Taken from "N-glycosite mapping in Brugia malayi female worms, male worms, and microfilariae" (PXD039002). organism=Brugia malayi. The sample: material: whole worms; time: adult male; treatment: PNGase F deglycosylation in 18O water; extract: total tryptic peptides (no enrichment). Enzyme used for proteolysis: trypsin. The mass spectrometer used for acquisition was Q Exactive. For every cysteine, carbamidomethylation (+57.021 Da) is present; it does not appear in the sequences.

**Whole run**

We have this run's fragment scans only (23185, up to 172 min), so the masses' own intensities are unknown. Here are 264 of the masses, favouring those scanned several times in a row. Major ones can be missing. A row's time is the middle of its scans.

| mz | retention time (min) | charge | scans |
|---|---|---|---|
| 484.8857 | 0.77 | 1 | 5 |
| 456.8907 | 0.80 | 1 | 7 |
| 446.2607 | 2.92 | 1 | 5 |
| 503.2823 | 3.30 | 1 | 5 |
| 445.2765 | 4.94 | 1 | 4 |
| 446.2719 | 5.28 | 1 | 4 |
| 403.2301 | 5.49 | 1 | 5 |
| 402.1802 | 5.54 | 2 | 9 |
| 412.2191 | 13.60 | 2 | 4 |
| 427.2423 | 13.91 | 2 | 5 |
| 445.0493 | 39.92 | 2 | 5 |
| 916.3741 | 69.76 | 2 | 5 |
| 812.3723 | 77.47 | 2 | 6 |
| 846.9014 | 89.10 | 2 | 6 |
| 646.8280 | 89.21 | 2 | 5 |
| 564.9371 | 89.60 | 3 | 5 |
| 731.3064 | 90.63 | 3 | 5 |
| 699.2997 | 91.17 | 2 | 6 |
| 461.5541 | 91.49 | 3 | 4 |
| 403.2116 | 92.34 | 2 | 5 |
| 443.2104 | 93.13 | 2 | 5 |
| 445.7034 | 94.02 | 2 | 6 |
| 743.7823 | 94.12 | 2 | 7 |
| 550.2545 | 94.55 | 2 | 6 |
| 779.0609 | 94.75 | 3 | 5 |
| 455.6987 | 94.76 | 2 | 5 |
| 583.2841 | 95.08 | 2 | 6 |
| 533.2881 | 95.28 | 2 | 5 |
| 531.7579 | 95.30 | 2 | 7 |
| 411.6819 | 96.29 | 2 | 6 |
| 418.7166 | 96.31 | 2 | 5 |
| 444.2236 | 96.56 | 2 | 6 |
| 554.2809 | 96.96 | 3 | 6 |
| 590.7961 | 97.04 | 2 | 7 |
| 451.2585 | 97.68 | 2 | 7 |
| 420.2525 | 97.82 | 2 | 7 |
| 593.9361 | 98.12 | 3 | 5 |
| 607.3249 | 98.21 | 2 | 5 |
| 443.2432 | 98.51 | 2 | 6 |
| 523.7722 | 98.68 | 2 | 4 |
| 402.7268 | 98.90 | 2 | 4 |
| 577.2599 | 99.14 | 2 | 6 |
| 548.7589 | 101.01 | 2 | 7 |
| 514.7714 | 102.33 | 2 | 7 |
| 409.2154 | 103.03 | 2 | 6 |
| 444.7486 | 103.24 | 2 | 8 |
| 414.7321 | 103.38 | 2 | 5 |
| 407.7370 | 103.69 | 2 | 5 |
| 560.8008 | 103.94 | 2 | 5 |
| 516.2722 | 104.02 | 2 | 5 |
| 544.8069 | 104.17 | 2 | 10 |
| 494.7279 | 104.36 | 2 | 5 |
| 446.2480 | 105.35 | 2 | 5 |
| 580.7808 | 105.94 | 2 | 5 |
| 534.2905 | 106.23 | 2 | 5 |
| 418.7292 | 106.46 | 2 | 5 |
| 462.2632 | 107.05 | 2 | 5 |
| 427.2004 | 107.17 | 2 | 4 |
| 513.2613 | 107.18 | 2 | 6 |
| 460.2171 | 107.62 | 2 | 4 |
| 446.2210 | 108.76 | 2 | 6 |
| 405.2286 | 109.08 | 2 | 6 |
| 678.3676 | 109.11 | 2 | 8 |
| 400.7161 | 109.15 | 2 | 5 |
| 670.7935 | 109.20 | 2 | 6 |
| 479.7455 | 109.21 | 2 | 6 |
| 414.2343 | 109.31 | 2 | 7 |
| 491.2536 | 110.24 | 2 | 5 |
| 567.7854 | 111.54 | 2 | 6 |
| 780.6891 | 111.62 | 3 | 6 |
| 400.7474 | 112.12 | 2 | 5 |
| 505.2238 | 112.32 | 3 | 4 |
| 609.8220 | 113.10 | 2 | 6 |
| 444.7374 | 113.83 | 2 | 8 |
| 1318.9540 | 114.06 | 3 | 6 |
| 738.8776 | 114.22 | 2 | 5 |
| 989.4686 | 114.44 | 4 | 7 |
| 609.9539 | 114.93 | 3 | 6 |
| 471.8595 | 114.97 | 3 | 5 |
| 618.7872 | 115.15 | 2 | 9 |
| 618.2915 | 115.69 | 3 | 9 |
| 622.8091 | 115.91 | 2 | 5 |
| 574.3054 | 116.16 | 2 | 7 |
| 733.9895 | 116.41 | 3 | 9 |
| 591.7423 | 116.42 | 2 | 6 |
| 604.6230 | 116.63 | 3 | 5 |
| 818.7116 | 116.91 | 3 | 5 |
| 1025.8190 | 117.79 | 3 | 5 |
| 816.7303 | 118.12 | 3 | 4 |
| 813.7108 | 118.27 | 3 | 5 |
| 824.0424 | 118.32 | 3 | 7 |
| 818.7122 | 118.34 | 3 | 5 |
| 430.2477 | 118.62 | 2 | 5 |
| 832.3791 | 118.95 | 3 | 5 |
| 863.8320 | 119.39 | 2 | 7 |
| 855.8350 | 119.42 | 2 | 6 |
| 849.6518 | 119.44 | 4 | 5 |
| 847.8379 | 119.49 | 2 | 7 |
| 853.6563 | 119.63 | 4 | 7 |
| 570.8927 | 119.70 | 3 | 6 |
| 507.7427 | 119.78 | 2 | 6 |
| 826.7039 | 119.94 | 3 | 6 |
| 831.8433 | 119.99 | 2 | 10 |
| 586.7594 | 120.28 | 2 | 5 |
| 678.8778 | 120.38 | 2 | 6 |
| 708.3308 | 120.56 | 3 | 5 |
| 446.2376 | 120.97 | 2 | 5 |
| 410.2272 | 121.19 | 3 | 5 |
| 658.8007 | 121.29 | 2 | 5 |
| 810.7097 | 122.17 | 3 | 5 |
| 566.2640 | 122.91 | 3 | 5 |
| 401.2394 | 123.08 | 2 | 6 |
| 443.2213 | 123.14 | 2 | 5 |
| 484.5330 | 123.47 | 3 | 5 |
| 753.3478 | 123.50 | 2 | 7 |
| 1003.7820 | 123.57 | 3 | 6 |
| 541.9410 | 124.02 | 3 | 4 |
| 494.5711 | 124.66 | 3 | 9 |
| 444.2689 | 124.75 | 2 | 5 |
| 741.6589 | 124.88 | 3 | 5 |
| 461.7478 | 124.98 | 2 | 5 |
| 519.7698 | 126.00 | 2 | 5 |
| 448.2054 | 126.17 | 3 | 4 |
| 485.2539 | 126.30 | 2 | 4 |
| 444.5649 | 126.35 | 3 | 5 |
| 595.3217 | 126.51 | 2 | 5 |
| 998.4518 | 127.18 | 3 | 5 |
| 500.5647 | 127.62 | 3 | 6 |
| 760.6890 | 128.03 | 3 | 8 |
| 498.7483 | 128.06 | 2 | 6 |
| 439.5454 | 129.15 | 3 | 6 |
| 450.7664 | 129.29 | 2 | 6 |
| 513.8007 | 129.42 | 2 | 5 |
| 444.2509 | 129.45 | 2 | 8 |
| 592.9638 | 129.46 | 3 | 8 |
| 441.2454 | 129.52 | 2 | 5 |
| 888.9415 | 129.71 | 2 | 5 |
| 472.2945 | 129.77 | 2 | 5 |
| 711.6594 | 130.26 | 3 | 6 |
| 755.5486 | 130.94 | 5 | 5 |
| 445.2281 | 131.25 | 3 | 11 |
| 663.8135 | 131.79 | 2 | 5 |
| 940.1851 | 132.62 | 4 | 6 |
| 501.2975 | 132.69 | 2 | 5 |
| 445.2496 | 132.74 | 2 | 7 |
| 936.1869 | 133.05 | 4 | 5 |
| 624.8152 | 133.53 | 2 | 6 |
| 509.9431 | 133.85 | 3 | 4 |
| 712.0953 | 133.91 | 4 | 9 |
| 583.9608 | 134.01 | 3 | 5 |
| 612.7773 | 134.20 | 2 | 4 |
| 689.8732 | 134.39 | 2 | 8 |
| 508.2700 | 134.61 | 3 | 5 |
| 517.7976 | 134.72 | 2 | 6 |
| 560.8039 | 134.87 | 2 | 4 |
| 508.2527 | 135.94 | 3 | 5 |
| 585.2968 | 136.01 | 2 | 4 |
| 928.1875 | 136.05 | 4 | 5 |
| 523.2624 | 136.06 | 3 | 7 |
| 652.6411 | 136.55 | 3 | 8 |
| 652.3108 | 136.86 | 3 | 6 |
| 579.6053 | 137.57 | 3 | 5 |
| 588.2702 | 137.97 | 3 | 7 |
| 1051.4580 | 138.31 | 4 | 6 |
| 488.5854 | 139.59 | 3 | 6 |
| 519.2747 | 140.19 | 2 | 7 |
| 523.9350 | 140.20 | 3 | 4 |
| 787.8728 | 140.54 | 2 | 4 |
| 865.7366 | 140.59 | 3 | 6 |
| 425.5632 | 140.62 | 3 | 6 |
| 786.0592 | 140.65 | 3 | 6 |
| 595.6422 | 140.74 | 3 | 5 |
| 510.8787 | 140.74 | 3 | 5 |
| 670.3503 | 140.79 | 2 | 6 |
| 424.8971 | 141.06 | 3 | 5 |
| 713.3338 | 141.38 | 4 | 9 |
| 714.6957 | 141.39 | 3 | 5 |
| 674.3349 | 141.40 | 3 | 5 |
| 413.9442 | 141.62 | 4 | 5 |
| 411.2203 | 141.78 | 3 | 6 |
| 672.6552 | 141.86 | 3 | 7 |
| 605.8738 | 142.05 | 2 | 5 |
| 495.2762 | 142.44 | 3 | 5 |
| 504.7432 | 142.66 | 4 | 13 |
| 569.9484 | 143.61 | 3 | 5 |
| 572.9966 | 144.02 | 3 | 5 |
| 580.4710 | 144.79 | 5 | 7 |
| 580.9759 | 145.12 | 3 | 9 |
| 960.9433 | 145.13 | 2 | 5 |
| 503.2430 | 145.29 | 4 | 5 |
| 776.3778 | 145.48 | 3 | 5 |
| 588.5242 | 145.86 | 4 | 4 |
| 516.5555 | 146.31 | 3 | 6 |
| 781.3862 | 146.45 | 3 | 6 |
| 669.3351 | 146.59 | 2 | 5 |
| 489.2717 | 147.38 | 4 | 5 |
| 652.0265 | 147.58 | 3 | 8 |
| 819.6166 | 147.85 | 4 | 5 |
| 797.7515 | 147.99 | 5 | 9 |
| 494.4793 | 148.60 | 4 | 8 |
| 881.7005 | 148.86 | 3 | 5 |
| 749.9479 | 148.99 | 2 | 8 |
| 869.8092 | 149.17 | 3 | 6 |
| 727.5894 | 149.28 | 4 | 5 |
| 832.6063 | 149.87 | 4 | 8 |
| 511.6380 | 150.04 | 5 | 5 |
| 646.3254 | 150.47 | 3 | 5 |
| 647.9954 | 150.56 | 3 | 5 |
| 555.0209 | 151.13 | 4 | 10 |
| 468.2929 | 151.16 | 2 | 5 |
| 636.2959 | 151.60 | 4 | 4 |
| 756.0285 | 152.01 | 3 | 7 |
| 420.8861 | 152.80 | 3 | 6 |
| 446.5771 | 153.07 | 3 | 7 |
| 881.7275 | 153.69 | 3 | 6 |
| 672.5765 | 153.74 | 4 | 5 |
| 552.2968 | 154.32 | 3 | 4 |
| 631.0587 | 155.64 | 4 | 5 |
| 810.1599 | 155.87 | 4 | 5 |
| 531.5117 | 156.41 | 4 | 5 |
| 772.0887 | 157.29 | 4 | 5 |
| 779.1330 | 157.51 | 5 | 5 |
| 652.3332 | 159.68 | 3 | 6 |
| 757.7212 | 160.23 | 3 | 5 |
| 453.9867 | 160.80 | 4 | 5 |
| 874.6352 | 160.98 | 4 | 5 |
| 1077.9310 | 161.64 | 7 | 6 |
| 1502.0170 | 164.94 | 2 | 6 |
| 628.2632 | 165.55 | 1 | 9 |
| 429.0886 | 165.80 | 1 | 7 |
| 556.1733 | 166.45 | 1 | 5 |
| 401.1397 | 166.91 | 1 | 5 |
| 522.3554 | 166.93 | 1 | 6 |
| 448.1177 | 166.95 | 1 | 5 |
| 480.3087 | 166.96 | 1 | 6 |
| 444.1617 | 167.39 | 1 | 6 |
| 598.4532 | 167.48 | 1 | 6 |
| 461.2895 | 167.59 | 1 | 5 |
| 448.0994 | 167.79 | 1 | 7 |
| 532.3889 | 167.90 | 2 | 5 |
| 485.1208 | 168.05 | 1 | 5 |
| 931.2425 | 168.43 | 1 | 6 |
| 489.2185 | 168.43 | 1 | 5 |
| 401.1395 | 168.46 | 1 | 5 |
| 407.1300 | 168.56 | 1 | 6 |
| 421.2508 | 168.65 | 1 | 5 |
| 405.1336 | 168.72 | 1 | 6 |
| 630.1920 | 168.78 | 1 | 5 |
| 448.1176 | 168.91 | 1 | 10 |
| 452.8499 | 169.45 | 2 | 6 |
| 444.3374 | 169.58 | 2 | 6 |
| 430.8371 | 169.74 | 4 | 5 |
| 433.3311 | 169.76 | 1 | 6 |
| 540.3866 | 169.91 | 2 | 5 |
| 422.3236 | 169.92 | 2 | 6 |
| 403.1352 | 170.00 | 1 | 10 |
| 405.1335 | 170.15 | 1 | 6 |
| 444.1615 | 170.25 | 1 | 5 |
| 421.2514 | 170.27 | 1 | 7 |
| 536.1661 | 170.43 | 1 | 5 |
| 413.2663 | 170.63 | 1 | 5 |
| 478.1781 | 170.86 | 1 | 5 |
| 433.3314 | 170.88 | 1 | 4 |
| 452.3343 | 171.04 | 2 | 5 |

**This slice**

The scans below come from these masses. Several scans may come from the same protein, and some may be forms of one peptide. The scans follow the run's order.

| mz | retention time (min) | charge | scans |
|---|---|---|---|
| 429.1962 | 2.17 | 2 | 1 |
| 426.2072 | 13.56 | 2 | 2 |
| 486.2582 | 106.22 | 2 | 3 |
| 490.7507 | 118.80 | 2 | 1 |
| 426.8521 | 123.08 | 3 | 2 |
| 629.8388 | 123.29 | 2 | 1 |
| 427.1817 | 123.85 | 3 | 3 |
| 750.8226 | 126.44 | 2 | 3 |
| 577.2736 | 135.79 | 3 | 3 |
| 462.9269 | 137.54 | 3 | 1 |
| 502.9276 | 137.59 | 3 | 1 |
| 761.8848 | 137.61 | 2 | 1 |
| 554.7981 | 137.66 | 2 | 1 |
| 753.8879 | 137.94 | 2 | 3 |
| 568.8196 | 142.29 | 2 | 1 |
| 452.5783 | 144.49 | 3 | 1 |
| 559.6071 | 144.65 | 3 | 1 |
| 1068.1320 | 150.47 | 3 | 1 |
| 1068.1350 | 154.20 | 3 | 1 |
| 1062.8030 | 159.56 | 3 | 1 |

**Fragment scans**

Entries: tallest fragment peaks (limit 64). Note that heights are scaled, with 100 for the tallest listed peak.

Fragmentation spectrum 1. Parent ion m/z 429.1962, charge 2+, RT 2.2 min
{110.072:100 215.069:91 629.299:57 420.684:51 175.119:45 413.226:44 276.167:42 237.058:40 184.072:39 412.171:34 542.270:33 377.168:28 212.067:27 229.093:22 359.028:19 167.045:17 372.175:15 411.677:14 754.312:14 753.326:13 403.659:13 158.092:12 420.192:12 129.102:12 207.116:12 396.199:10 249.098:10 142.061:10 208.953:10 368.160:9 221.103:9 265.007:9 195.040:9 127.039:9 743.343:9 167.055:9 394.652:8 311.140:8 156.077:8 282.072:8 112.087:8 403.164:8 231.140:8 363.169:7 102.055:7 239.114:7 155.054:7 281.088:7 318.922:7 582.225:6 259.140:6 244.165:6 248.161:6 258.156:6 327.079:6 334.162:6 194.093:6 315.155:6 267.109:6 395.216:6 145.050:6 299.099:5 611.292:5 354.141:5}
Ions assigned: 175.12 y1 +R; 276.17 y2 +T; 413.23 y3 +H; 542.27 y4 +E; 629.30 y5 +S; 315.16 y5++; 743.34 y6 +N; 372.18 y6++; 229.09 b2 +NN; 582.23 b5 +SEH; 158.09 y1-NH3; 258.16 y2-H2O; 259.14 y2-NH3; 395.22 y3-H2O; 396.20 y3-NH3; 611.29 y5-H2O; 363.17 y6-H2O++; 212.07 b2-NH3; 299.10 b3-NH3; 420.19 precursor-H2O++; 420.68 precursor-NH3++; 221.10 int(HT-H2O); 239.11 int(HT); 249.10 int(EH-H2O); 267.11 int(EH); 354.14 int(SEH); 102.06 immonium E; 110.07 immonium H; 112.09 immonium R-NH3
Assignment: NNSEHTR (confident, 99%)
Protein: Bm4305 (Bm4305, A0A0H5S564)

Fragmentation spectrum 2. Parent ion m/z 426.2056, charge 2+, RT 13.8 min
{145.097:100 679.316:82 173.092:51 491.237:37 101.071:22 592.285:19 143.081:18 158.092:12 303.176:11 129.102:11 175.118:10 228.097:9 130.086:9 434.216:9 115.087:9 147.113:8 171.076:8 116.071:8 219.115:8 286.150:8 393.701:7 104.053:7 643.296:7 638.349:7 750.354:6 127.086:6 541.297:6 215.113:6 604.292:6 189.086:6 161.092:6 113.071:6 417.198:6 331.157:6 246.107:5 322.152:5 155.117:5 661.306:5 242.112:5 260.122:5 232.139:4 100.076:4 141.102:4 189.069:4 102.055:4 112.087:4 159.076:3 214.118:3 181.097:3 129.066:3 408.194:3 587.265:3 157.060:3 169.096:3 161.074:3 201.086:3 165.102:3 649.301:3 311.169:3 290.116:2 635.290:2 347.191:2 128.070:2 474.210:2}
Ions assigned: 175.12 y1 +R; 232.14 y2 +G; 303.18 y3 +A; 434.22 y4 +M; 491.24 y5 +G; 592.29 y6 +T; 679.32 y7 +S; 750.35 y8 +A; 173.09 b2 +TA; 260.12 b3 +S; 158.09 y1-NH3; 215.11 y2-NH3; 286.15 y3-NH3; 474.21 y5-NH3; 661.31 y7-H2O; 331.16 y7-H2O++; 242.11 b3-H2O; 145.10 a2; 417.20 precursor-H2O++; 101.07 int(AG-CO); 129.07 int(AG); 159.08 int(AS); 161.07 int(GM-CO); 161.09 int(ST-CO); 171.08 int(ST-H2O); 189.07 int(GM); 189.09 int(ST); 228.10 int(STG-H2O); 246.11 int(STG); 290.12 int(TGM); 104.05 immonium M; 112.09 immonium R-NH3
Assignment: TASTGMAGR (confident, 99%)
Protein: Small ribosomal subunit protein eS17 (Bma-rps-17, A0A1I9G0F4)

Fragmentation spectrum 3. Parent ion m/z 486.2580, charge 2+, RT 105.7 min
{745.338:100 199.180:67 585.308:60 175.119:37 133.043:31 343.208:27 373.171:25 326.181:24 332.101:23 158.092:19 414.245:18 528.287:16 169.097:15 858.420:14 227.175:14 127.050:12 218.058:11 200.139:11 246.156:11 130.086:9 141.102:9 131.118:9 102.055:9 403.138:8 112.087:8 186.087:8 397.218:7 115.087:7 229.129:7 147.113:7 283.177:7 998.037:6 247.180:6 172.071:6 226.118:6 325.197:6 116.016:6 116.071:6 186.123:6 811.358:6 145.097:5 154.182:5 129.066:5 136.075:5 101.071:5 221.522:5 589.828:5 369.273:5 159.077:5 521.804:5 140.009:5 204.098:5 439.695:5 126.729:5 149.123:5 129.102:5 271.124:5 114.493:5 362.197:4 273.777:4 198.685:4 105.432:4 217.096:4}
Ions assigned: 175.12 y1 +R; 246.16 y2 +A; 343.21 y3 +P; 414.25 y4 +A; 528.29 y5 +N; 585.31 y6 +G; 745.34 y7 +C; 373.17 y7++; 858.42 y8 +L; 227.18 b2 +LL; 158.09 y1-NH3; 229.13 y2-NH3; 325.20 y3-H2O; 326.18 y3-NH3; 397.22 y4-NH3; 199.18 a2; 141.10 int(AP-CO); 169.10 int(AP); 172.07 int(GN); 186.09 int(NA); 218.06 int(CG); 332.10 int(CGN); 403.14 int(CGNA); 112.09 immonium R-NH3; 133.04 immonium C(cam)
Assignment: LLCGNAPAR (confident, 99%)
Protein: Bm4711 (bma-ttr-45, A0A0J9XZR7)

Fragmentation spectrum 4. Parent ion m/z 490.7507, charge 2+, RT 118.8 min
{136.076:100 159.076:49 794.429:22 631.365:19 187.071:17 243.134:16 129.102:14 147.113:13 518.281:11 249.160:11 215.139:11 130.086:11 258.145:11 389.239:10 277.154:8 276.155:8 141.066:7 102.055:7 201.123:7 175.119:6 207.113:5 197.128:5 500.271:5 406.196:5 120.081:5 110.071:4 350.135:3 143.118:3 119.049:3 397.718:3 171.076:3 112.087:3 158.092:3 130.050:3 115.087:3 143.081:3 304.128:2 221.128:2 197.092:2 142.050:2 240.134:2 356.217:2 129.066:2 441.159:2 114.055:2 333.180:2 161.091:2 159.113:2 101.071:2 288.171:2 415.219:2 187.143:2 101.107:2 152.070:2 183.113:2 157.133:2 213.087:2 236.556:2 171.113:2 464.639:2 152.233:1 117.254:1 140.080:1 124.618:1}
Ions assigned: 147.11 y1 +K; 276.16 y2 +E; 389.24 y3 +L; 518.28 y4 +E; 631.37 y5 +L; 794.43 y6 +Y; 397.72 y6++; 187.07 b2 +DA; 350.14 b3 +Y; 129.10 y1-H2O; 130.09 y1-NH3; 258.15 y2-H2O; 500.27 y4-H2O; 159.08 a2; 215.14 int(LE-CO); 243.13 int(LE); 249.16 int(YL-CO); 277.15 int(YL); 356.22 int(LEL); 406.20 int(YLE); 101.11 immonium K; 102.06 immonium E; 136.08 immonium Y
Assignment: DAYLELEK (confident, 99%)
Protein: Bm4305 (Bm4305, A0A0H5S564)

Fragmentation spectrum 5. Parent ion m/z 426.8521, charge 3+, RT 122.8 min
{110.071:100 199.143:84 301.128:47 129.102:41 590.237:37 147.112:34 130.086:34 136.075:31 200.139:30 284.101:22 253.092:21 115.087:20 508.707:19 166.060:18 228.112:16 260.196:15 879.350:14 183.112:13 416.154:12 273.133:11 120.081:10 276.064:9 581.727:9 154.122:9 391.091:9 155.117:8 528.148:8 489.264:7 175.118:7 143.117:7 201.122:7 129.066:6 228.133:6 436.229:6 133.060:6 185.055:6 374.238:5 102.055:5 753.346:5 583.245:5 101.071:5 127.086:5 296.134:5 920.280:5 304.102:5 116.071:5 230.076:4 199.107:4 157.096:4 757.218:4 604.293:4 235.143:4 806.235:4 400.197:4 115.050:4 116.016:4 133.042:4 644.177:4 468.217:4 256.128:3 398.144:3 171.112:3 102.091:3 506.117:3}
Ions assigned: 147.11 y1 +K; 260.20 y2 +L; 374.24 y3 +N; 489.26 y4 +D; 604.29 y5 +D; 879.35 y7 +DC; 508.71 y8++ +H; 590.24 y9++ +Y; 400.20 b3 +VYH; 129.10 y1-H2O; 130.09 y1-NH3; 581.73 y9-NH3++; 235.14 a2; 391.09 int(DCD); 416.15 int(YHD); 506.12 int(DCDD); 528.15 int(HDCD); 110.07 immonium H; 133.04 immonium C(cam); 136.08 immonium Y
Assignment: VYHDCDDNLK (confident, 99%)
Protein: Bm4711 (bma-ttr-45, A0A0J9XZR7)

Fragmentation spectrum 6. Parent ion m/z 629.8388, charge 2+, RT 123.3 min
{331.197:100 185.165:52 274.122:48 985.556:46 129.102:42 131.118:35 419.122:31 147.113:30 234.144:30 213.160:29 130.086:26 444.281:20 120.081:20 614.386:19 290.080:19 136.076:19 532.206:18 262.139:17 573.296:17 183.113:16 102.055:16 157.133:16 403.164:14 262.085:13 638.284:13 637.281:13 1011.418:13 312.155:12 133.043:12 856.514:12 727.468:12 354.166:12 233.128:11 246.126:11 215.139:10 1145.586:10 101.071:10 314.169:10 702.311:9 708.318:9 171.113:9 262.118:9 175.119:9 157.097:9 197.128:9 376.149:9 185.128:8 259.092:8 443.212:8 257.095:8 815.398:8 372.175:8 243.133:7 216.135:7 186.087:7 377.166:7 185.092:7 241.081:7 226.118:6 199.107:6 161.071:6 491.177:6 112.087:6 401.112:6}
Ions assigned: 147.11 y1 +K; 234.14 y2 +S; 331.20 y3 +P; 444.28 y4 +I; 614.39 y6 +AV; 727.47 y7 +I; 856.51 y8 +E; 985.56 y9 +E; 1145.59 y10 +C; 573.30 y10++; 274.12 b2 +IC; 403.16 b3 +E; 532.21 b4 +E; 815.40 b7 +IAV; 129.10 y1-H2O; 130.09 y1-NH3; 216.14 y2-H2O; 314.17 y3-NH3; 246.13 a2; 157.10 int(PS-CO); 157.13 int(IA-CO); 171.11 int(AV); 185.09 int(PS); 185.13 int(IA); 185.17 int(VI-CO); 213.16 int(VI); 215.14 int(EI-CO); 241.08 int(EE-H2O); 243.13 int(EI); 259.09 int(EE); 262.09 int(CE-CO); 290.08 int(CE); 354.17 int(EEI-H2O); 372.18 int(EEI); 401.11 int(CEE-H2O); 419.12 int(CEE); 443.21 int(EEIA); 102.06 immonium E; 133.04 immonium C(cam)
Assignment: ICEEIAVIPSK (confident, 99%)
Protein: Small ribosomal subunit protein eS17 (Bma-rps-17, A0A1I9G0F4)

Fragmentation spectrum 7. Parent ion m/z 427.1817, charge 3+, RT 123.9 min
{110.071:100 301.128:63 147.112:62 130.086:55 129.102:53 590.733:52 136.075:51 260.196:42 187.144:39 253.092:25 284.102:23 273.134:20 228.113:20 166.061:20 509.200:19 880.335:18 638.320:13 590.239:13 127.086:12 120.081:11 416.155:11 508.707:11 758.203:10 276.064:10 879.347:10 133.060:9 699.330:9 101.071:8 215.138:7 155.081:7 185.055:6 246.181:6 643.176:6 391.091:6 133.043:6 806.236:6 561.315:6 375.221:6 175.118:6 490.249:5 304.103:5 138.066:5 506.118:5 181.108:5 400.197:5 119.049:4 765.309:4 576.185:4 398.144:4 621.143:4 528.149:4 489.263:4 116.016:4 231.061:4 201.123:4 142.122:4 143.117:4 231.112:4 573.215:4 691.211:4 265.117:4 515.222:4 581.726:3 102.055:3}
Against scan 5, the neutral mass is about 0.99 Da heavier. Recurring here: that scan's b3, y1 and y2. Shifted by that mass, divided by the ion's charge: that scan's y3 to 375.22, y4 to 490.25, y7 to 880.34, y8++ to 509.20, y9++ to 590.73.
Ions assigned: 147.11 y1 +K; 260.20 y2 +L; 375.22 y3 +N[Deamidated]; 490.25 y4 +D; 765.31 y6 +CD; 880.34 y7 +D; 509.20 y8++ +H; 590.73 y9++ +Y; 400.20 b3 +VYH; 515.22 b4 +D; 129.10 y1-H2O; 130.09 y1-NH3; 581.73 y9-H2O++; 231.06 int(DD); 253.09 int(HD); 273.13 int(YH-CO); 276.06 int(DC); 301.13 int(YH); 391.09 int(DCD); 416.16 int(YHD); 506.12 int(DCDD); 528.15 int(HDCD); 576.19 int(YHDC); 110.07 immonium H; 133.04 immonium C(cam); 136.08 immonium Y
Assignment: VYHDCDDN[Deamidated]LK (confident, 99%)
Protein: Bm4711 (bma-ttr-45, A0A0J9XZR7)

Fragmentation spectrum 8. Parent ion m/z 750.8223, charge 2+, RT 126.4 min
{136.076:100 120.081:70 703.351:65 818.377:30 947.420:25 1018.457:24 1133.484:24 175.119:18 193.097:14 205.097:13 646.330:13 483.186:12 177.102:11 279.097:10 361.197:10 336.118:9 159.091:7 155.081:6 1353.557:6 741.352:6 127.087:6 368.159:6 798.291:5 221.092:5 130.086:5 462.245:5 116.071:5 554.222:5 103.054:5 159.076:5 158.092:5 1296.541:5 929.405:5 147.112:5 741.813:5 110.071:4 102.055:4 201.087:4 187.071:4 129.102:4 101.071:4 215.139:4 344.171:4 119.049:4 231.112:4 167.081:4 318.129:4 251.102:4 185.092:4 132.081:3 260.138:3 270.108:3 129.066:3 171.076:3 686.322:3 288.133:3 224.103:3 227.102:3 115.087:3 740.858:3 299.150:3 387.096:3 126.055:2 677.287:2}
Ions assigned: 175.12 y1 +R; 361.20 y2 +W; 462.25 y3 +T; 646.33 y5 +PS; 703.35 y6 +G; 818.38 y7 +D; 947.42 y8 +E; 1018.46 y9 +A; 1133.48 y10 +D; 1296.54 y11 +Y; 1353.56 y12 +G; 677.29 y12++; 205.10 b2 +FG; 368.16 b3 +Y; 483.19 b4 +D; 554.22 b5 +A; 798.29 b7 +ED; 158.09 y1-NH3; 344.17 y2-NH3; 686.32 y6-NH3; 929.41 y8-H2O; 177.10 a2; 741.81 precursor-H2O++; 127.09 int(GP-CO); 155.08 int(GP); 159.08 int(DA-CO); 167.08 int(PS-H2O); 185.09 int(PS); 187.07 int(DA); 193.10 int(GY-CO); 201.09 int(AE); 221.09 int(GY); 251.10 int(YD-CO); 260.14 int(TW-CO); 270.11 int(DGP); 279.10 int(YD); 288.13 int(TW); 336.12 int(GYD); 102.06 immonium E; 120.08 immonium F; 136.08 immonium Y; 159.09 immonium W
Assignment: FGYDAEDGPSTWR (confident, 99%)
Protein: Carbonic anhydrase (Bma-cah-5, A0A7I4KJ21)

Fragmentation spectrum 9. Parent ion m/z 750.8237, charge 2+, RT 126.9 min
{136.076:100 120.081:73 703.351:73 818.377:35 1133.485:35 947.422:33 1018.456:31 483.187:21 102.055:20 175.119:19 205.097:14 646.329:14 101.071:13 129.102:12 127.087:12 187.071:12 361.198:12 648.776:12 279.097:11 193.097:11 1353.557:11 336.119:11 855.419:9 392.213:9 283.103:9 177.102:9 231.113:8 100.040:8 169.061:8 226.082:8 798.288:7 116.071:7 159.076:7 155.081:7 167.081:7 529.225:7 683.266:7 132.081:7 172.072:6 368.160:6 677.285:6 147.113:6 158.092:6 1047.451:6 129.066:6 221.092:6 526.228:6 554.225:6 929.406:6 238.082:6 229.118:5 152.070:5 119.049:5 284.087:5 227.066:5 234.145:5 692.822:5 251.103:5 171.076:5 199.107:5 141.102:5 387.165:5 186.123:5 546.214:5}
Same precursor as scan 8. Shared peaks include scan 8's y5, y6, y7, y8, y9, y10, y12 and y12++.
Ions assigned: 175.12 y1 +R; 361.20 y2 +W; 646.33 y5 +PST; 703.35 y6 +G; 818.38 y7 +D; 947.42 y8 +E; 1018.46 y9 +A; 1133.49 y10 +D; 648.78 y11++ +Y; 1353.56 y12 +G; 677.29 y12++; 205.10 b2 +FG; 368.16 b3 +Y; 483.19 b4 +D; 554.23 b5 +A; 683.27 b6 +E; 798.29 b7 +D; 158.09 y1-NH3; 929.41 y8-H2O; 177.10 a2; 526.23 a5; 127.09 int(GP-CO); 155.08 int(GP); 159.08 int(DA-CO); 187.07 int(DA); 193.10 int(GY-CO); 221.09 int(GY); 251.10 int(YD-CO); 279.10 int(YD); 336.12 int(GYD); 102.06 immonium E; 120.08 immonium F; 136.08 immonium Y
Assignment: FGYDAEDGPSTWR (confident, 99%)
Protein: Carbonic anhydrase (Bma-cah-5, A0A7I4KJ21)

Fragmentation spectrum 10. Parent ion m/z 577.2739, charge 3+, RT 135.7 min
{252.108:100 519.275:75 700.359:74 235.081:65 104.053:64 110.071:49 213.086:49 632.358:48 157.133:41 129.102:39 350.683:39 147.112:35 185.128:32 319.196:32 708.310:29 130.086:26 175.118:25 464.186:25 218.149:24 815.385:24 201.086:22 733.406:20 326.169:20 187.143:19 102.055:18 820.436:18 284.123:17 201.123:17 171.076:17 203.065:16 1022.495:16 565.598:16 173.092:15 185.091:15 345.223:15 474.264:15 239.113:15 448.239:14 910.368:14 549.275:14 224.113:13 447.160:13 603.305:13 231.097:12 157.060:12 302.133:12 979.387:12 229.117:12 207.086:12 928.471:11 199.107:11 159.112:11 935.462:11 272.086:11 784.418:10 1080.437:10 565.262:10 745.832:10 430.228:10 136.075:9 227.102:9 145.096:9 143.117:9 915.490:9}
Ions assigned: 147.11 y1 +K; 218.15 y2 +A; 319.20 y3 +T; 448.24 y4 +E; 519.28 y5 +A; 632.36 y6 +I; 733.41 y7 +T; 820.44 y8 +S; 935.46 y9 +D; 1022.50 y10 +S; 252.11 b2 +NH; 464.19 b4 +PD; 708.31 b6 +LM; 910.37 b8 +SD; 129.10 y1-H2O; 130.09 y1-NH3; 201.12 y2-NH3; 430.23 y4-H2O; 235.08 b2-NH3; 447.16 b4-NH3; 979.39 b9-H2O; 1080.44 b10-H2O; 224.11 a2; 145.10 int(TA-CO); 157.13 int(IA-CO); 173.09 int(TA); 185.09 int(PD-CO); 185.13 int(IA); 201.09 int(AE); 203.07 int(SD); 213.09 int(PD); 229.12 int(DL); 231.10 int(ET); 284.12 int(AET-H2O); 302.13 int(AET); 326.17 int(PDL); 102.06 immonium E; 104.05 immonium M; 110.07 immonium H
Assignment: NHPDLMSDSTIAETAK (confident, 99%)
Protein: Bm4305 (Bm4305, A0A0H5S564)

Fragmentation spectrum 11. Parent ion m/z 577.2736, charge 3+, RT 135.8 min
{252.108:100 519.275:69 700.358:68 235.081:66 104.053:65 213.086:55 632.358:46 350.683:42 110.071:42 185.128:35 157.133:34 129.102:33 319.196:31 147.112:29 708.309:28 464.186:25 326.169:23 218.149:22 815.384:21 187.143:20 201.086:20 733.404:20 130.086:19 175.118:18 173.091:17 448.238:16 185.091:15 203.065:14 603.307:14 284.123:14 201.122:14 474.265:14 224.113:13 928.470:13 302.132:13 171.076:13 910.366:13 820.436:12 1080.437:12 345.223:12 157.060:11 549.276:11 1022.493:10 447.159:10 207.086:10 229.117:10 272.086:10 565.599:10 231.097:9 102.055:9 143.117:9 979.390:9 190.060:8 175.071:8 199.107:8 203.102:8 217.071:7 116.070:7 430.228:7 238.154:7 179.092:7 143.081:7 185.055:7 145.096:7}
The same precursor as scan 10 and at about the same time. Recurring here: that scan's y2, y3, y4, y5, y6, y7, y8 and y10.
Ions assigned: 147.11 y1 +K; 218.15 y2 +A; 319.20 y3 +T; 448.24 y4 +E; 519.28 y5 +A; 632.36 y6 +I; 733.40 y7 +T; 820.44 y8 +S; 1022.49 y10 +SD; 252.11 b2 +NH; 464.19 b4 +PD; 708.31 b6 +LM; 910.37 b8 +SD; 129.10 y1-H2O; 130.09 y1-NH3; 201.12 y2-NH3; 430.23 y4-H2O; 235.08 b2-NH3; 447.16 b4-NH3; 979.39 b9-H2O; 1080.44 b10-H2O; 224.11 a2; 145.10 int(TA-CO); 157.13 int(IA-CO); 173.09 int(TA); 175.07 int(SD-CO); 185.06 int(SD-H2O); 185.09 int(PD-CO); 185.13 int(IA); 201.09 int(AE); 203.07 int(SD); 203.10 int(ET-CO); 213.09 int(PD); 229.12 int(DL); 231.10 int(ET); 284.12 int(AET-H2O); 302.13 int(AET); 326.17 int(PDL); 102.06 immonium E; 104.05 immonium M; 110.07 immonium H
Assignment: NHPDLMSDSTIAETAK (confident, 99%)
Protein: Bm4305 (Bm4305, A0A0H5S564)

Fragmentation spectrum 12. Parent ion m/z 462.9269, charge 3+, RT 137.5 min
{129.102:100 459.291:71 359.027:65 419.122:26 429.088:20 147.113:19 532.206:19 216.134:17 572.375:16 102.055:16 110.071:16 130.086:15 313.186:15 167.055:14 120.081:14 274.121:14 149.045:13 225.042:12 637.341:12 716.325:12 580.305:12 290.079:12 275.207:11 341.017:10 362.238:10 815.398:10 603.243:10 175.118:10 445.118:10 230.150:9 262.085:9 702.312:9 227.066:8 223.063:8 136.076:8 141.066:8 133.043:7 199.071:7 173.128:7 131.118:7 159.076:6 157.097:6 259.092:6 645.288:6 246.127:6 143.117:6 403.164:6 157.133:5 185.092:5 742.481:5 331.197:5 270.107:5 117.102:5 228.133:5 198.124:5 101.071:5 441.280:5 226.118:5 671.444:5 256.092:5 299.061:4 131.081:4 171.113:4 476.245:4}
Compared with scan 6, the neutral mass is about 128.10 Da heavier. The peaks in common include scan 6's b2, b3, b4, b7 and y1. Moved by the same mass, divided by the ion's charge: scan 6's y2 to 362.24 (y3 here), y3 to 459.29 (y4 here), y4 to 572.38 (y5 here), y6 to 742.48 (y7 here), y10++ to 637.34 (y11++ here).
Ions assigned: 147.11 y1 +K; 275.21 y2 +K; 362.24 y3 +S; 459.29 y4 +P; 230.15 y4++; 572.38 y5 +I; 671.44 y6 +V; 742.48 y7 +A; 637.34 y11++; 274.12 b2 +IC; 403.16 b3 +E; 532.21 b4 +E; 645.29 b5 +I; 716.33 b6 +A; 815.40 b7 +V; 129.10 y1-H2O; 130.09 y1-NH3; 441.28 y4-H2O; 246.13 a2; 313.19 int(PSK); 419.12 int(CEE); 102.06 immonium E; 133.04 immonium C(cam)
Assignment: ICEEIAVIPSKK (confident, 99%)
Protein: Small ribosomal subunit protein eS17 (Bma-rps-17, A0A1I9G0F4)

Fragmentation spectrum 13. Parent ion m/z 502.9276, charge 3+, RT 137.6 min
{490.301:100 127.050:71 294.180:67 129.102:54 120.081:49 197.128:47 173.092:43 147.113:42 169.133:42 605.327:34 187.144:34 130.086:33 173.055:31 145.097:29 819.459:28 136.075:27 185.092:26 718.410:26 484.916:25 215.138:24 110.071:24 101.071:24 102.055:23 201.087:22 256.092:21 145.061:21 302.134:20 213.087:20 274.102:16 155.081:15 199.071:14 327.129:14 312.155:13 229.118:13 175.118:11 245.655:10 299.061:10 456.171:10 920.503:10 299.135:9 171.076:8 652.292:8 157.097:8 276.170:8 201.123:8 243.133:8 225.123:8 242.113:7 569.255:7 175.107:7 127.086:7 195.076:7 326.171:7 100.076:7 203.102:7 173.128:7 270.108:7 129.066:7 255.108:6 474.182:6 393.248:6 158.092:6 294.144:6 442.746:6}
Ions assigned: 147.11 y1 +K; 294.18 y2 +F; 393.25 y3 +V; 197.13 y3++; 490.30 y4 +P; 245.66 y4++; 605.33 y5 +D; 718.41 y6 +I; 819.46 y7 +T; 920.50 y8 +T; 173.06 b2 +GD; 274.10 b3 +T; 474.18 b5 +AE; 129.10 y1-H2O; 130.09 y1-NH3; 276.17 y2-H2O; 256.09 b3-H2O; 327.13 b4-H2O; 456.17 b5-H2O; 569.26 b6-H2O; 145.06 a2; 145.10 int(TA-CO); 155.08 int(TA-H2O); 173.09 int(TA); 175.11 int(TT-CO); 185.09 int(DP-CO); 187.14 int(LT-CO); 201.09 int(AE); 201.12 int(ID-CO); 203.10 int(TT); 213.09 int(DP); 215.14 int(LT); 225.12 int(EL-H2O); 229.12 int(ID); 243.13 int(EL); 302.13 int(TAE); 312.16 int(DPV); 326.17 int(IDP); 102.06 immonium E; 120.08 immonium F
Assignment: GDTAELTTIDPVFK (confident, 99%)
Protein: Bm4711 (bma-ttr-45, A0A0J9XZR7)

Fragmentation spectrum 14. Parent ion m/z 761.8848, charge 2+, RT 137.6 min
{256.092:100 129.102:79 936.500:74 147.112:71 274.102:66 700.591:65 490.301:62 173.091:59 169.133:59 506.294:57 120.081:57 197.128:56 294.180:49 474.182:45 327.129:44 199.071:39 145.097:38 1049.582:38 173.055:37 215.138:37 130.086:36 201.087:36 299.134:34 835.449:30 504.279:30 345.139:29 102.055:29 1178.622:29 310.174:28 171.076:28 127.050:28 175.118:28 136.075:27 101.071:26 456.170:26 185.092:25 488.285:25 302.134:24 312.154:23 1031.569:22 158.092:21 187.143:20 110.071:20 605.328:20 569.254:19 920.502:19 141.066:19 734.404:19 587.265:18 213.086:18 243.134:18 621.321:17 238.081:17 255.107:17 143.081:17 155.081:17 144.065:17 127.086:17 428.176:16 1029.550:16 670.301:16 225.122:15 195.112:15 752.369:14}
Relative to scan 13, the neutral mass is about 15.99 Da heavier. Shared peaks include scan 13's b2, b3, b5, y1 and y2. Shifted by that mass: scan 13's y4 to 506.29, y5 to 621.32, y6 to 734.40, y7 to 835.45, y8 to 936.50.
Ions assigned: 147.11 y1 +K; 294.18 y2 +F; 506.29 y4 +P[Oxidation]V; 621.32 y5 +D; 734.40 y6 +I; 835.45 y7 +T; 936.50 y8 +T; 1049.58 y9 +L; 1178.62 y10 +E; 173.06 b2 +GD; 274.10 b3 +T; 345.14 b4 +A; 474.18 b5 +E; 587.27 b6 +L; 129.10 y1-H2O; 130.09 y1-NH3; 488.29 y4-H2O; 1031.57 y9-H2O; 256.09 b3-H2O; 327.13 b4-H2O; 456.17 b5-H2O; 569.25 b6-H2O; 670.30 b7-H2O; 145.10 int(TA-CO); 155.08 int(TA-H2O); 173.09 int(TA); 187.14 int(LT-CO); 197.13 int(LT-H2O); 201.09 int(AE); 215.14 int(LT); 225.12 int(EL-H2O); 243.13 int(EL); 302.13 int(TAE); 102.06 immonium E; 120.08 immonium F
Assignment: GDTAELTTIDP[Oxidation]VFK (leaning, 70%)
Protein: Bm4711 (bma-ttr-45, A0A0J9XZR7), if the peptide is right

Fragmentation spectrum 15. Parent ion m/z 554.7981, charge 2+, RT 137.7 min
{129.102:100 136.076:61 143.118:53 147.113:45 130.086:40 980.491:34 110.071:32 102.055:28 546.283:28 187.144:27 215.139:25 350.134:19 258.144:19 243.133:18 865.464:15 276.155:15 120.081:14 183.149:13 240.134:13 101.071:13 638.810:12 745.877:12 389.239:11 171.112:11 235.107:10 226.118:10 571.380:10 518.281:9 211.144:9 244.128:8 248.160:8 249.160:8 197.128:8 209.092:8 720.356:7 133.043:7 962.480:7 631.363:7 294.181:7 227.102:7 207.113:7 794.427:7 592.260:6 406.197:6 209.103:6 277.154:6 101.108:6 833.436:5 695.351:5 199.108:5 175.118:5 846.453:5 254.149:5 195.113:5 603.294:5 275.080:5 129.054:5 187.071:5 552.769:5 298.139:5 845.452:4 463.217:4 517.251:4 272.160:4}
Against scan 4, the neutral mass is about 128.09 Da heavier. Shared peaks include that scan's y1, y2, y3, y4, y5 and y6.
Ions assigned: 147.11 y1 +K; 276.16 y2 +E; 389.24 y3 +L; 518.28 y4 +E; 631.36 y5 +L; 794.43 y6 +Y; 865.46 y7 +A; 980.49 y8 +D; 244.13 b2 +KD; 720.36 b6; 833.44 b7 +L; 962.48 b8 +E; 129.10 y1-H2O; 130.09 y1-NH3; 258.14 y2-H2O; 226.12 b2-H2O; 227.10 b2-NH3; 298.14 b3-NH3; 101.11 a1; 546.28 precursor-NH3++; 350.13 int(DAY); 406.20 int(YLE); 463.22 int(DAYL); 102.06 immonium E; 136.08 immonium Y
Assignment: KDAYLELEK (confident, 99%)
Protein: Bm4305 (Bm4305, A0A0H5S564)

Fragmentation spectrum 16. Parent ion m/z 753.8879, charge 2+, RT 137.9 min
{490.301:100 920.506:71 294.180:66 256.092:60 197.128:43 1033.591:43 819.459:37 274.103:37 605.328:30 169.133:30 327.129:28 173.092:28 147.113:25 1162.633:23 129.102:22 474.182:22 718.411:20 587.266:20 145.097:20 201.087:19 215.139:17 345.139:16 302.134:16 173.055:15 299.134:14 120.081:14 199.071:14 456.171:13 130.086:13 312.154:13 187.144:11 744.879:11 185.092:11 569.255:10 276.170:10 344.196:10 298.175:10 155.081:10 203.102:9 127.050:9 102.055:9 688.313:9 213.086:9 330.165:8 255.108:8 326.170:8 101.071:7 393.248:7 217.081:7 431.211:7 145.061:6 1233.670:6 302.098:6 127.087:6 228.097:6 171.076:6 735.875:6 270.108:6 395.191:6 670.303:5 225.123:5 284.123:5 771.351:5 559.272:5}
Same neutral mass as scan 13, in a different charge state and at about the same time. Shared peaks include that scan's y1, y2, y3, y4, y5, y6, y7 and y8.
Ions assigned: 147.11 y1 +K; 294.18 y2 +F; 393.25 y3 +V; 490.30 y4 +P; 605.33 y5 +D; 718.41 y6 +I; 819.46 y7 +T; 920.51 y8 +T; 1033.59 y9 +L; 1162.63 y10 +E; 1233.67 y11 +A; 173.06 b2 +GD; 274.10 b3 +T; 345.14 b4 +A; 474.18 b5 +E; 587.27 b6 +L; 688.31 b7 +T; 129.10 y1-H2O; 130.09 y1-NH3; 276.17 y2-H2O; 256.09 b3-H2O; 327.13 b4-H2O; 456.17 b5-H2O; 569.26 b6-H2O; 670.30 b7-H2O; 771.35 b8-H2O; 145.06 a2; 559.27 a6; 744.88 precursor-H2O++; 145.10 int(TA-CO); 155.08 int(TA-H2O); 169.13 int(PV-CO); 173.09 int(TA); 185.09 int(DP-CO); 187.14 int(LT-CO); 197.13 int(PV); 199.07 int(DT-H2O); 201.09 int(AE); 203.10 int(TT); 213.09 int(DP); 215.14 int(LT); 217.08 int(DT); 284.12 int(TAE-H2O); 302.13 int(TAE); 312.15 int(DPV); 326.17 int(IDP); 330.17 int(TID); 344.20 int(PVF); 431.21 int(TTID); 102.06 immonium E; 120.08 immonium F
Assignment: GDTAELTTIDPVFK (confident, 99%)
Protein: Bm4711 (bma-ttr-45, A0A0J9XZR7)

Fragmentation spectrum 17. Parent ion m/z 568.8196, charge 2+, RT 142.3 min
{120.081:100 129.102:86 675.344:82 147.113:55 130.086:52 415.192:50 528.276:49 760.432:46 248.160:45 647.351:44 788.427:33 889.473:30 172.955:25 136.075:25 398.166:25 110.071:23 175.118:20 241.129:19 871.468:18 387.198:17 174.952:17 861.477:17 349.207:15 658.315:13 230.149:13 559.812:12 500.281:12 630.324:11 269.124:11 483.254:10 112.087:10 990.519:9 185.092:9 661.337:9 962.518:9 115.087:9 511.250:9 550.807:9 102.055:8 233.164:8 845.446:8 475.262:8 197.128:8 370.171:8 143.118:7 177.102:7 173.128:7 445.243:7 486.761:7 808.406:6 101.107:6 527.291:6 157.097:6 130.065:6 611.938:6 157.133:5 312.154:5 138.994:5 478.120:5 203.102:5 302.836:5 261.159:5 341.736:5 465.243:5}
Ions assigned: 147.11 y1 +K; 248.16 y2 +T; 349.21 y3 +T; 415.19 b3 +REE; 528.28 b4 +I; 675.34 b5 +F; 788.43 b6 +I; 889.47 b7 +T; 445.24 b7++; 990.52 b8 +T; 129.10 y1-H2O; 130.09 y1-NH3; 230.15 y2-H2O; 962.52 y8-H2O; 269.12 b2-NH3; 398.17 b3-NH3; 511.25 b4-NH3; 658.32 b5-NH3; 871.47 b7-H2O; 486.76 b8-H2O++; 387.20 a3; 500.28 a4; 647.35 a5; 760.43 a6; 861.48 a7; 559.81 precursor-H2O++; 185.09 int(TT-H2O); 203.10 int(TT); 233.16 int(IF-CO); 261.16 int(IF); 101.11 immonium K; 102.06 immonium E; 112.09 immonium R-NH3; 120.08 immonium F
Assignment: REEIFITTK (confident, 99%)
Protein: Bm4305 (Bm4305, A0A0H5S564)

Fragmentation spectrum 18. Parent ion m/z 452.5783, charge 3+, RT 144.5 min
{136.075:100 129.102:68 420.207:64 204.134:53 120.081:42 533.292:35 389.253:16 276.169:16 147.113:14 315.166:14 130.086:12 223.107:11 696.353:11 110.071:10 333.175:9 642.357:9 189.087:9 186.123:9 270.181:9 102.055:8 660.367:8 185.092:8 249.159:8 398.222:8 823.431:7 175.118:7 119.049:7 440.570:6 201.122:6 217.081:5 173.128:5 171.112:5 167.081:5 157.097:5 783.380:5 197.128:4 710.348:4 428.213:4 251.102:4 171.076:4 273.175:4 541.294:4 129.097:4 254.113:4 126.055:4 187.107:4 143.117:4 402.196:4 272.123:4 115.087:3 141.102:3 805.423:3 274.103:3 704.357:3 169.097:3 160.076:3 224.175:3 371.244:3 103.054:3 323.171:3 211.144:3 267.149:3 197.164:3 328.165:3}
Ions assigned: 147.11 y1 +K; 204.13 y2 +G; 333.18 y3 +E; 420.21 y4 +S; 533.29 y5 +I; 267.15 y5++; 696.35 y6 +Y; 783.38 y7 +S; 276.17 b2 +FK; 389.25 b3 +I; 660.37 b6 +PSS; 823.43 b7 +Y; 129.10 y1-H2O; 130.09 y1-NH3; 187.11 y2-NH3; 315.17 y3-H2O; 402.20 y4-H2O; 371.24 b3-H2O; 186.12 b3-H2O++; 642.36 b6-H2O; 805.42 b7-H2O; 157.10 int(PS-CO); 167.08 int(PS-H2O); 173.13 int(IS-CO); 185.09 int(PS); 189.09 int(SE-CO); 201.12 int(IS); 211.14 int(IP); 217.08 int(SE); 223.11 int(SY-CO); 251.10 int(SY); 254.11 int(PSS-H2O); 272.12 int(PSS); 274.10 int(SEG); 102.06 immonium E; 120.08 immonium F; 136.08 immonium Y
Assignment: FKIPSSYISEGK (confident, 99%)
Protein: Bm4711 (bma-ttr-45, A0A0J9XZR7)

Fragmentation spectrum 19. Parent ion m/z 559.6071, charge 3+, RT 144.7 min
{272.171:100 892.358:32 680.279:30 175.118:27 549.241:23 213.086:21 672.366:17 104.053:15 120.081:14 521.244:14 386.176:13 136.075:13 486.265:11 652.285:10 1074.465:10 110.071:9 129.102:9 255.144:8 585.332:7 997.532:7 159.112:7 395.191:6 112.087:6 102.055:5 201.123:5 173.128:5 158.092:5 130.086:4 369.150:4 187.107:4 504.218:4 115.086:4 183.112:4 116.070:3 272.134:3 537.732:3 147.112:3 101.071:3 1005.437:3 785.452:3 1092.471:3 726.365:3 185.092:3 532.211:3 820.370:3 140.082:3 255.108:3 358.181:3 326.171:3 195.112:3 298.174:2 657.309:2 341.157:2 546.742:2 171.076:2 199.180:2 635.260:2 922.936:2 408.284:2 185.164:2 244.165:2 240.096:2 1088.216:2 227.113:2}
Ions assigned: 175.12 y1 +R; 272.17 y2 +P; 486.27 y4 +VD; 585.33 y5 +V; 672.37 y6 +S; 785.45 y7 +I; 997.53 y9 +PD; 272.13 b2 +RD; 386.18 b3 +N; 549.24 b4 +Y; 680.28 b5 +M; 892.36 b7 +PD; 1005.44 b8 +I; 1092.47 b9 +S; 546.74 b9++; 158.09 y1-NH3; 255.14 y2-NH3; 255.11 b2-NH3; 369.15 b3-NH3; 532.21 b4-NH3; 1074.47 b9-H2O; 537.73 b9-H2O++; 358.18 a3; 521.24 a4; 652.29 a5; 159.11 int(SV-CO); 173.13 int(IS-CO); 183.11 int(IS-H2O); 185.09 int(PD-CO); 187.11 int(SV); 201.12 int(IS); 213.09 int(PD); 326.17 int(PDI); 104.05 immonium M; 112.09 immonium R-NH3; 136.08 immonium Y
Assignment: RDNYMPDISVVDPR (confident, 99%)
Protein: Small ribosomal subunit protein eS17 (Bma-rps-17, A0A1I9G0F4)

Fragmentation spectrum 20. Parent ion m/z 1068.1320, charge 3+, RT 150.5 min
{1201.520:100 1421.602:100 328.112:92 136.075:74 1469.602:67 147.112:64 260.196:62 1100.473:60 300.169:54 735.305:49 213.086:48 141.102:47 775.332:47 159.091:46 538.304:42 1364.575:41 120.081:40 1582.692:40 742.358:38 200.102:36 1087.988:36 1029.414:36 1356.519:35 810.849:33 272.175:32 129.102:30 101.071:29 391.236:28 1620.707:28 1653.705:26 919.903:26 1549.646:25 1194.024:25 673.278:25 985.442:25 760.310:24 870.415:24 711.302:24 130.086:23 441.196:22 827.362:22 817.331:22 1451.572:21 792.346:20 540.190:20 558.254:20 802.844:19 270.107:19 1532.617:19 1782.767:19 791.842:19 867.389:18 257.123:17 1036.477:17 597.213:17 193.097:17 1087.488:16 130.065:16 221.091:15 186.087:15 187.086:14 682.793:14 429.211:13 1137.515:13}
Ions assigned: 147.11 y1 +K; 260.20 y2 +L; 391.24 y3 +M; 538.30 y4 +F; 742.36 y6 +GM[Oxidation]; 870.42 y7 +Q; 985.44 y8 +D; 1100.47 y9 +D; 1201.52 y10 +T; 1364.58 y11 +Y; 682.79 y11++; 1421.60 y12 +G; 711.30 y12++; 1549.65 y13 +Q; 775.33 y13++; 1620.71 y14 +A; 810.85 y14++; 867.39 y15++ +L; 1087.49 y19++; 300.17 b2 +LW; 429.21 b3 +E; 558.25 b4 +E; 673.28 b5 +D; 760.31 b6 +S; 817.33 b7 +G; 1029.41 b9 +PD; 1356.52 b12 +PDD; 1469.60 b13 +L; 1582.69 b14 +L; 1653.71 b15 +A; 129.10 y1-H2O; 130.09 y1-NH3; 1036.48 y9-CH4SO; 1137.52 y10-CH4SO; 1532.62 y13-NH3; 1451.57 b13-H2O; 272.18 a2; 186.09 int(QG); 193.10 int(GY-CO); 200.10 int(AQ); 213.09 int(PD); 221.09 int(GY); 257.12 int(AQG); 270.11 int(GPD); 328.11 int(DPD); 441.20 int(PDDL); 540.19 int(PDPDD); 101.07 immonium Q; 120.08 immonium F; 136.08 immonium Y; 159.09 immonium W; 1087.99 y19++ M+1
Assignment: LWEEDSGPDPDDLLAQGYTDDQGM[Oxidation]FMLK (confident, 99%)
Protein: Bm4711 (bma-ttr-45, A0A0J9XZR7)

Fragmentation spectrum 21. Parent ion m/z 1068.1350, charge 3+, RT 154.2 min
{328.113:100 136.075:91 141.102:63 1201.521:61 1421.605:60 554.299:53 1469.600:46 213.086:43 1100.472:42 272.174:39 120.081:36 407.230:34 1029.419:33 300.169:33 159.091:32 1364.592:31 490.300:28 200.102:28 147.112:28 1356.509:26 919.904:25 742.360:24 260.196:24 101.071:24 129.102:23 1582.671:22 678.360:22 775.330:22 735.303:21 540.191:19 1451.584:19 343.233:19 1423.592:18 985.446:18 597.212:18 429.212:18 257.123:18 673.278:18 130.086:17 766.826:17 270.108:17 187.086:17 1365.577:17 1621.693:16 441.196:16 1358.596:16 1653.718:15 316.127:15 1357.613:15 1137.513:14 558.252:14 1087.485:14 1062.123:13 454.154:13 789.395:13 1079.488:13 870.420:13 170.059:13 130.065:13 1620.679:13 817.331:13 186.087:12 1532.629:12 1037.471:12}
The same precursor as scan 20, but 4 min later. A modification may sit on another residue here, which would move the fragments between the two sites. The peaks in common include scan 20's y8, y9, y10, y11, y12, y13++, y14 and y19++.
Ions assigned: 147.11 y1 +K; 260.20 y2 +L; 407.23 y3 +M[Oxidation]; 554.30 y4 +F; 742.36 y6 +GM; 870.42 y7 +Q; 985.45 y8 +D; 1100.47 y9 +D; 1201.52 y10 +T; 1364.59 y11 +Y; 1421.61 y12 +G; 775.33 y13++ +Q; 1620.68 y14 +A; 1087.49 y19++; 300.17 b2 +LW; 429.21 b3 +E; 558.25 b4 +E; 673.28 b5 +D; 817.33 b7 +SG; 1029.42 b9 +PD; 1356.51 b12 +PDD; 1469.60 b13 +L; 1582.67 b14 +L; 1653.72 b15 +A; 129.10 y1-H2O; 130.09 y1-NH3; 343.23 y3-CH4SO; 490.30 y4-CH4SO; 678.36 y6-CH4SO; 1137.51 y10-CH4SO; 1532.63 y13-NH3; 766.83 y13-NH3++; 1451.58 b13-H2O; 272.17 a2; 1062.12 precursor-H2O+++; 186.09 int(QG); 200.10 int(AQ); 213.09 int(PD); 257.12 int(AQG); 270.11 int(GPD); 316.13 int(WE); 328.11 int(DPD); 441.20 int(PDDL); 540.19 int(PDPDD); 101.07 immonium Q; 120.08 immonium F; 136.08 immonium Y; 159.09 immonium W; 1621.69 y14 M+1
Assignment: LWEEDSGPDPDDLLAQGYTDDQGMFM[Oxidation]LK (confident, 99%)
Protein: Bm4711 (bma-ttr-45, A0A0J9XZR7)

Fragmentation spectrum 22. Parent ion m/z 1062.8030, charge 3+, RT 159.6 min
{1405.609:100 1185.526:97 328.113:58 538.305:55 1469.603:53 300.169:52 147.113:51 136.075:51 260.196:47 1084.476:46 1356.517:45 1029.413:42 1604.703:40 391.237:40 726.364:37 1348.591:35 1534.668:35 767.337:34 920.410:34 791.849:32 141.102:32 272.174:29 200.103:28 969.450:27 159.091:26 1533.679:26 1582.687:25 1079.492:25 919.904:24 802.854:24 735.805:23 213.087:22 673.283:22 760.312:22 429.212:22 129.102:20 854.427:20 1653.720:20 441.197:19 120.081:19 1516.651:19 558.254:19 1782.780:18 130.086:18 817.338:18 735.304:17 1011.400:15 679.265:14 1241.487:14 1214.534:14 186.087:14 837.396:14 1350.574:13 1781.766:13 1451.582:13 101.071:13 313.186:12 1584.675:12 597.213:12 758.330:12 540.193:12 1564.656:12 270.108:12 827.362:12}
Against scan 20, the neutral mass is about 15.99 Da lighter. Recurring here: that scan's b12, b13, b14, b15, y1, y2, y3 and y4. Moved by the same mass: that scan's y6 to 726.36, y7 to 854.43, y8 to 969.45, y9 to 1084.48, y10 to 1185.53.
Ions assigned: 147.11 y1 +K; 260.20 y2 +L; 391.24 y3 +M; 538.31 y4 +F; 726.36 y6 +GM; 854.43 y7 +Q; 969.45 y8 +D; 1084.48 y9 +D; 1185.53 y10 +T; 1348.59 y11 +Y; 1405.61 y12 +G; 1533.68 y13 +Q; 767.34 y13++; 1604.70 y14 +A; 802.85 y14++; 1079.49 y19++; 300.17 b2 +LW; 429.21 b3 +E; 558.25 b4 +E; 673.28 b5 +D; 760.31 b6 +S; 817.34 b7 +G; 1029.41 b9 +PD; 1241.49 b11 +PD; 1356.52 b12 +D; 1469.60 b13 +L; 1582.69 b14 +L; 1653.72 b15 +A; 1781.77 b16 +Q; 129.10 y1-H2O; 130.09 y1-NH3; 837.40 y7-NH3; 1516.65 y13-NH3; 758.33 y13-H2O++; 1011.40 b9-H2O; 1451.58 b13-H2O; 272.17 a2; 186.09 int(QG); 200.10 int(AQ); 213.09 int(PD); 270.11 int(GPD); 313.19 int(LAQ); 328.11 int(DPD); 441.20 int(PDDL); 540.19 int(PDPDD); 101.07 immonium Q; 120.08 immonium F; 136.08 immonium Y; 159.09 immonium W; 1782.78 b16 M+1
Assignment: LWEEDSGPDPDDLLAQGYTDDQGMFMLK (confident, 99%)
Protein: Bm4711 (bma-ttr-45, A0A0J9XZR7)

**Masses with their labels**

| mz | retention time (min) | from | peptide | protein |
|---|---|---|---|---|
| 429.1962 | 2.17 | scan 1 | NNSEHTR | Bm4305 (A0A0H5S564) |
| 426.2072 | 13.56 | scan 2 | TASTGMAGR | Bma-rps-17 |
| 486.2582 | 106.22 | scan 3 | LLCGNAPAR | bma-ttr-45 |
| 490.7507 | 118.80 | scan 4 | DAYLELEK | Bm4305 (A0A0H5S564) |
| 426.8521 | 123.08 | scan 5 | VYHDCDDNLK | bma-ttr-45 |
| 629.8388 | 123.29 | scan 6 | ICEEIAVIPSK | Bma-rps-17 |
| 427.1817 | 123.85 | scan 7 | VYHDCDDN[Deamidated]LK | bma-ttr-45 |
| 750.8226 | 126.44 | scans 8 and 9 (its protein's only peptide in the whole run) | FGYDAEDGPSTWR | Bma-cah-5 (rests on one peptide) |
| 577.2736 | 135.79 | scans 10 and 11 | NHPDLMSDSTIAETAK | Bm4305 (A0A0H5S564) |
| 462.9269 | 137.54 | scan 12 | ICEEIAVIPSKK | Bma-rps-17 |
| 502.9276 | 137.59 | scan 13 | GDTAELTTIDPVFK | bma-ttr-45 |
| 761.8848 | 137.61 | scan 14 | GDTAELTTIDP[Oxidation]VFK (uncertain) | bma-ttr-45, if the peptide is right |
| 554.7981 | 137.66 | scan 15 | KDAYLELEK | Bm4305 (A0A0H5S564) |
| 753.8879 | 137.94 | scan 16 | GDTAELTTIDPVFK | bma-ttr-45 |
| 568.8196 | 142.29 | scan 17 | REEIFITTK | Bm4305 (A0A0H5S564) |
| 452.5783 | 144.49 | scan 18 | FKIPSSYISEGK | bma-ttr-45 |
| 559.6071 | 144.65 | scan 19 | RDNYMPDISVVDPR | Bma-rps-17 |
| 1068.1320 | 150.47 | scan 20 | LWEEDSGPDPDDLLAQGYTDDQGM[Oxidation]FMLK | bma-ttr-45 |
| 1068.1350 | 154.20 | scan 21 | LWEEDSGPDPDDLLAQGYTDDQGMFM[Oxidation]LK | bma-ttr-45 |
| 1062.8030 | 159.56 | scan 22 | LWEEDSGPDPDDLLAQGYTDDQGMFMLK | bma-ttr-45 |

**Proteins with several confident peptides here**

- Scans 1, 4, 10, 11, 15 and 17: 5 peptides of Bm4305 (Bm4305, A0A0H5S564). These scans cover residues 77-85, 92-98, 138-146 and 213-228 of its 296 residues.
- Scans 2, 6, 12 and 19: 4 peptides of Small ribosomal subunit protein eS17 (Bma-rps-17, A0A1I9G0F4). These scans cover residues 36-47, 83-96 and 124-132 of its 133 residues.
- Scans 3, 5, 7, 13, 16, 18, 20, 21 and 22: 5 peptides of Bm4711 (bma-ttr-45, A0A0J9XZR7). These scans cover residues 44-52, 58-109 and 117-128 of its 155 residues. Scan 14 may belong here too.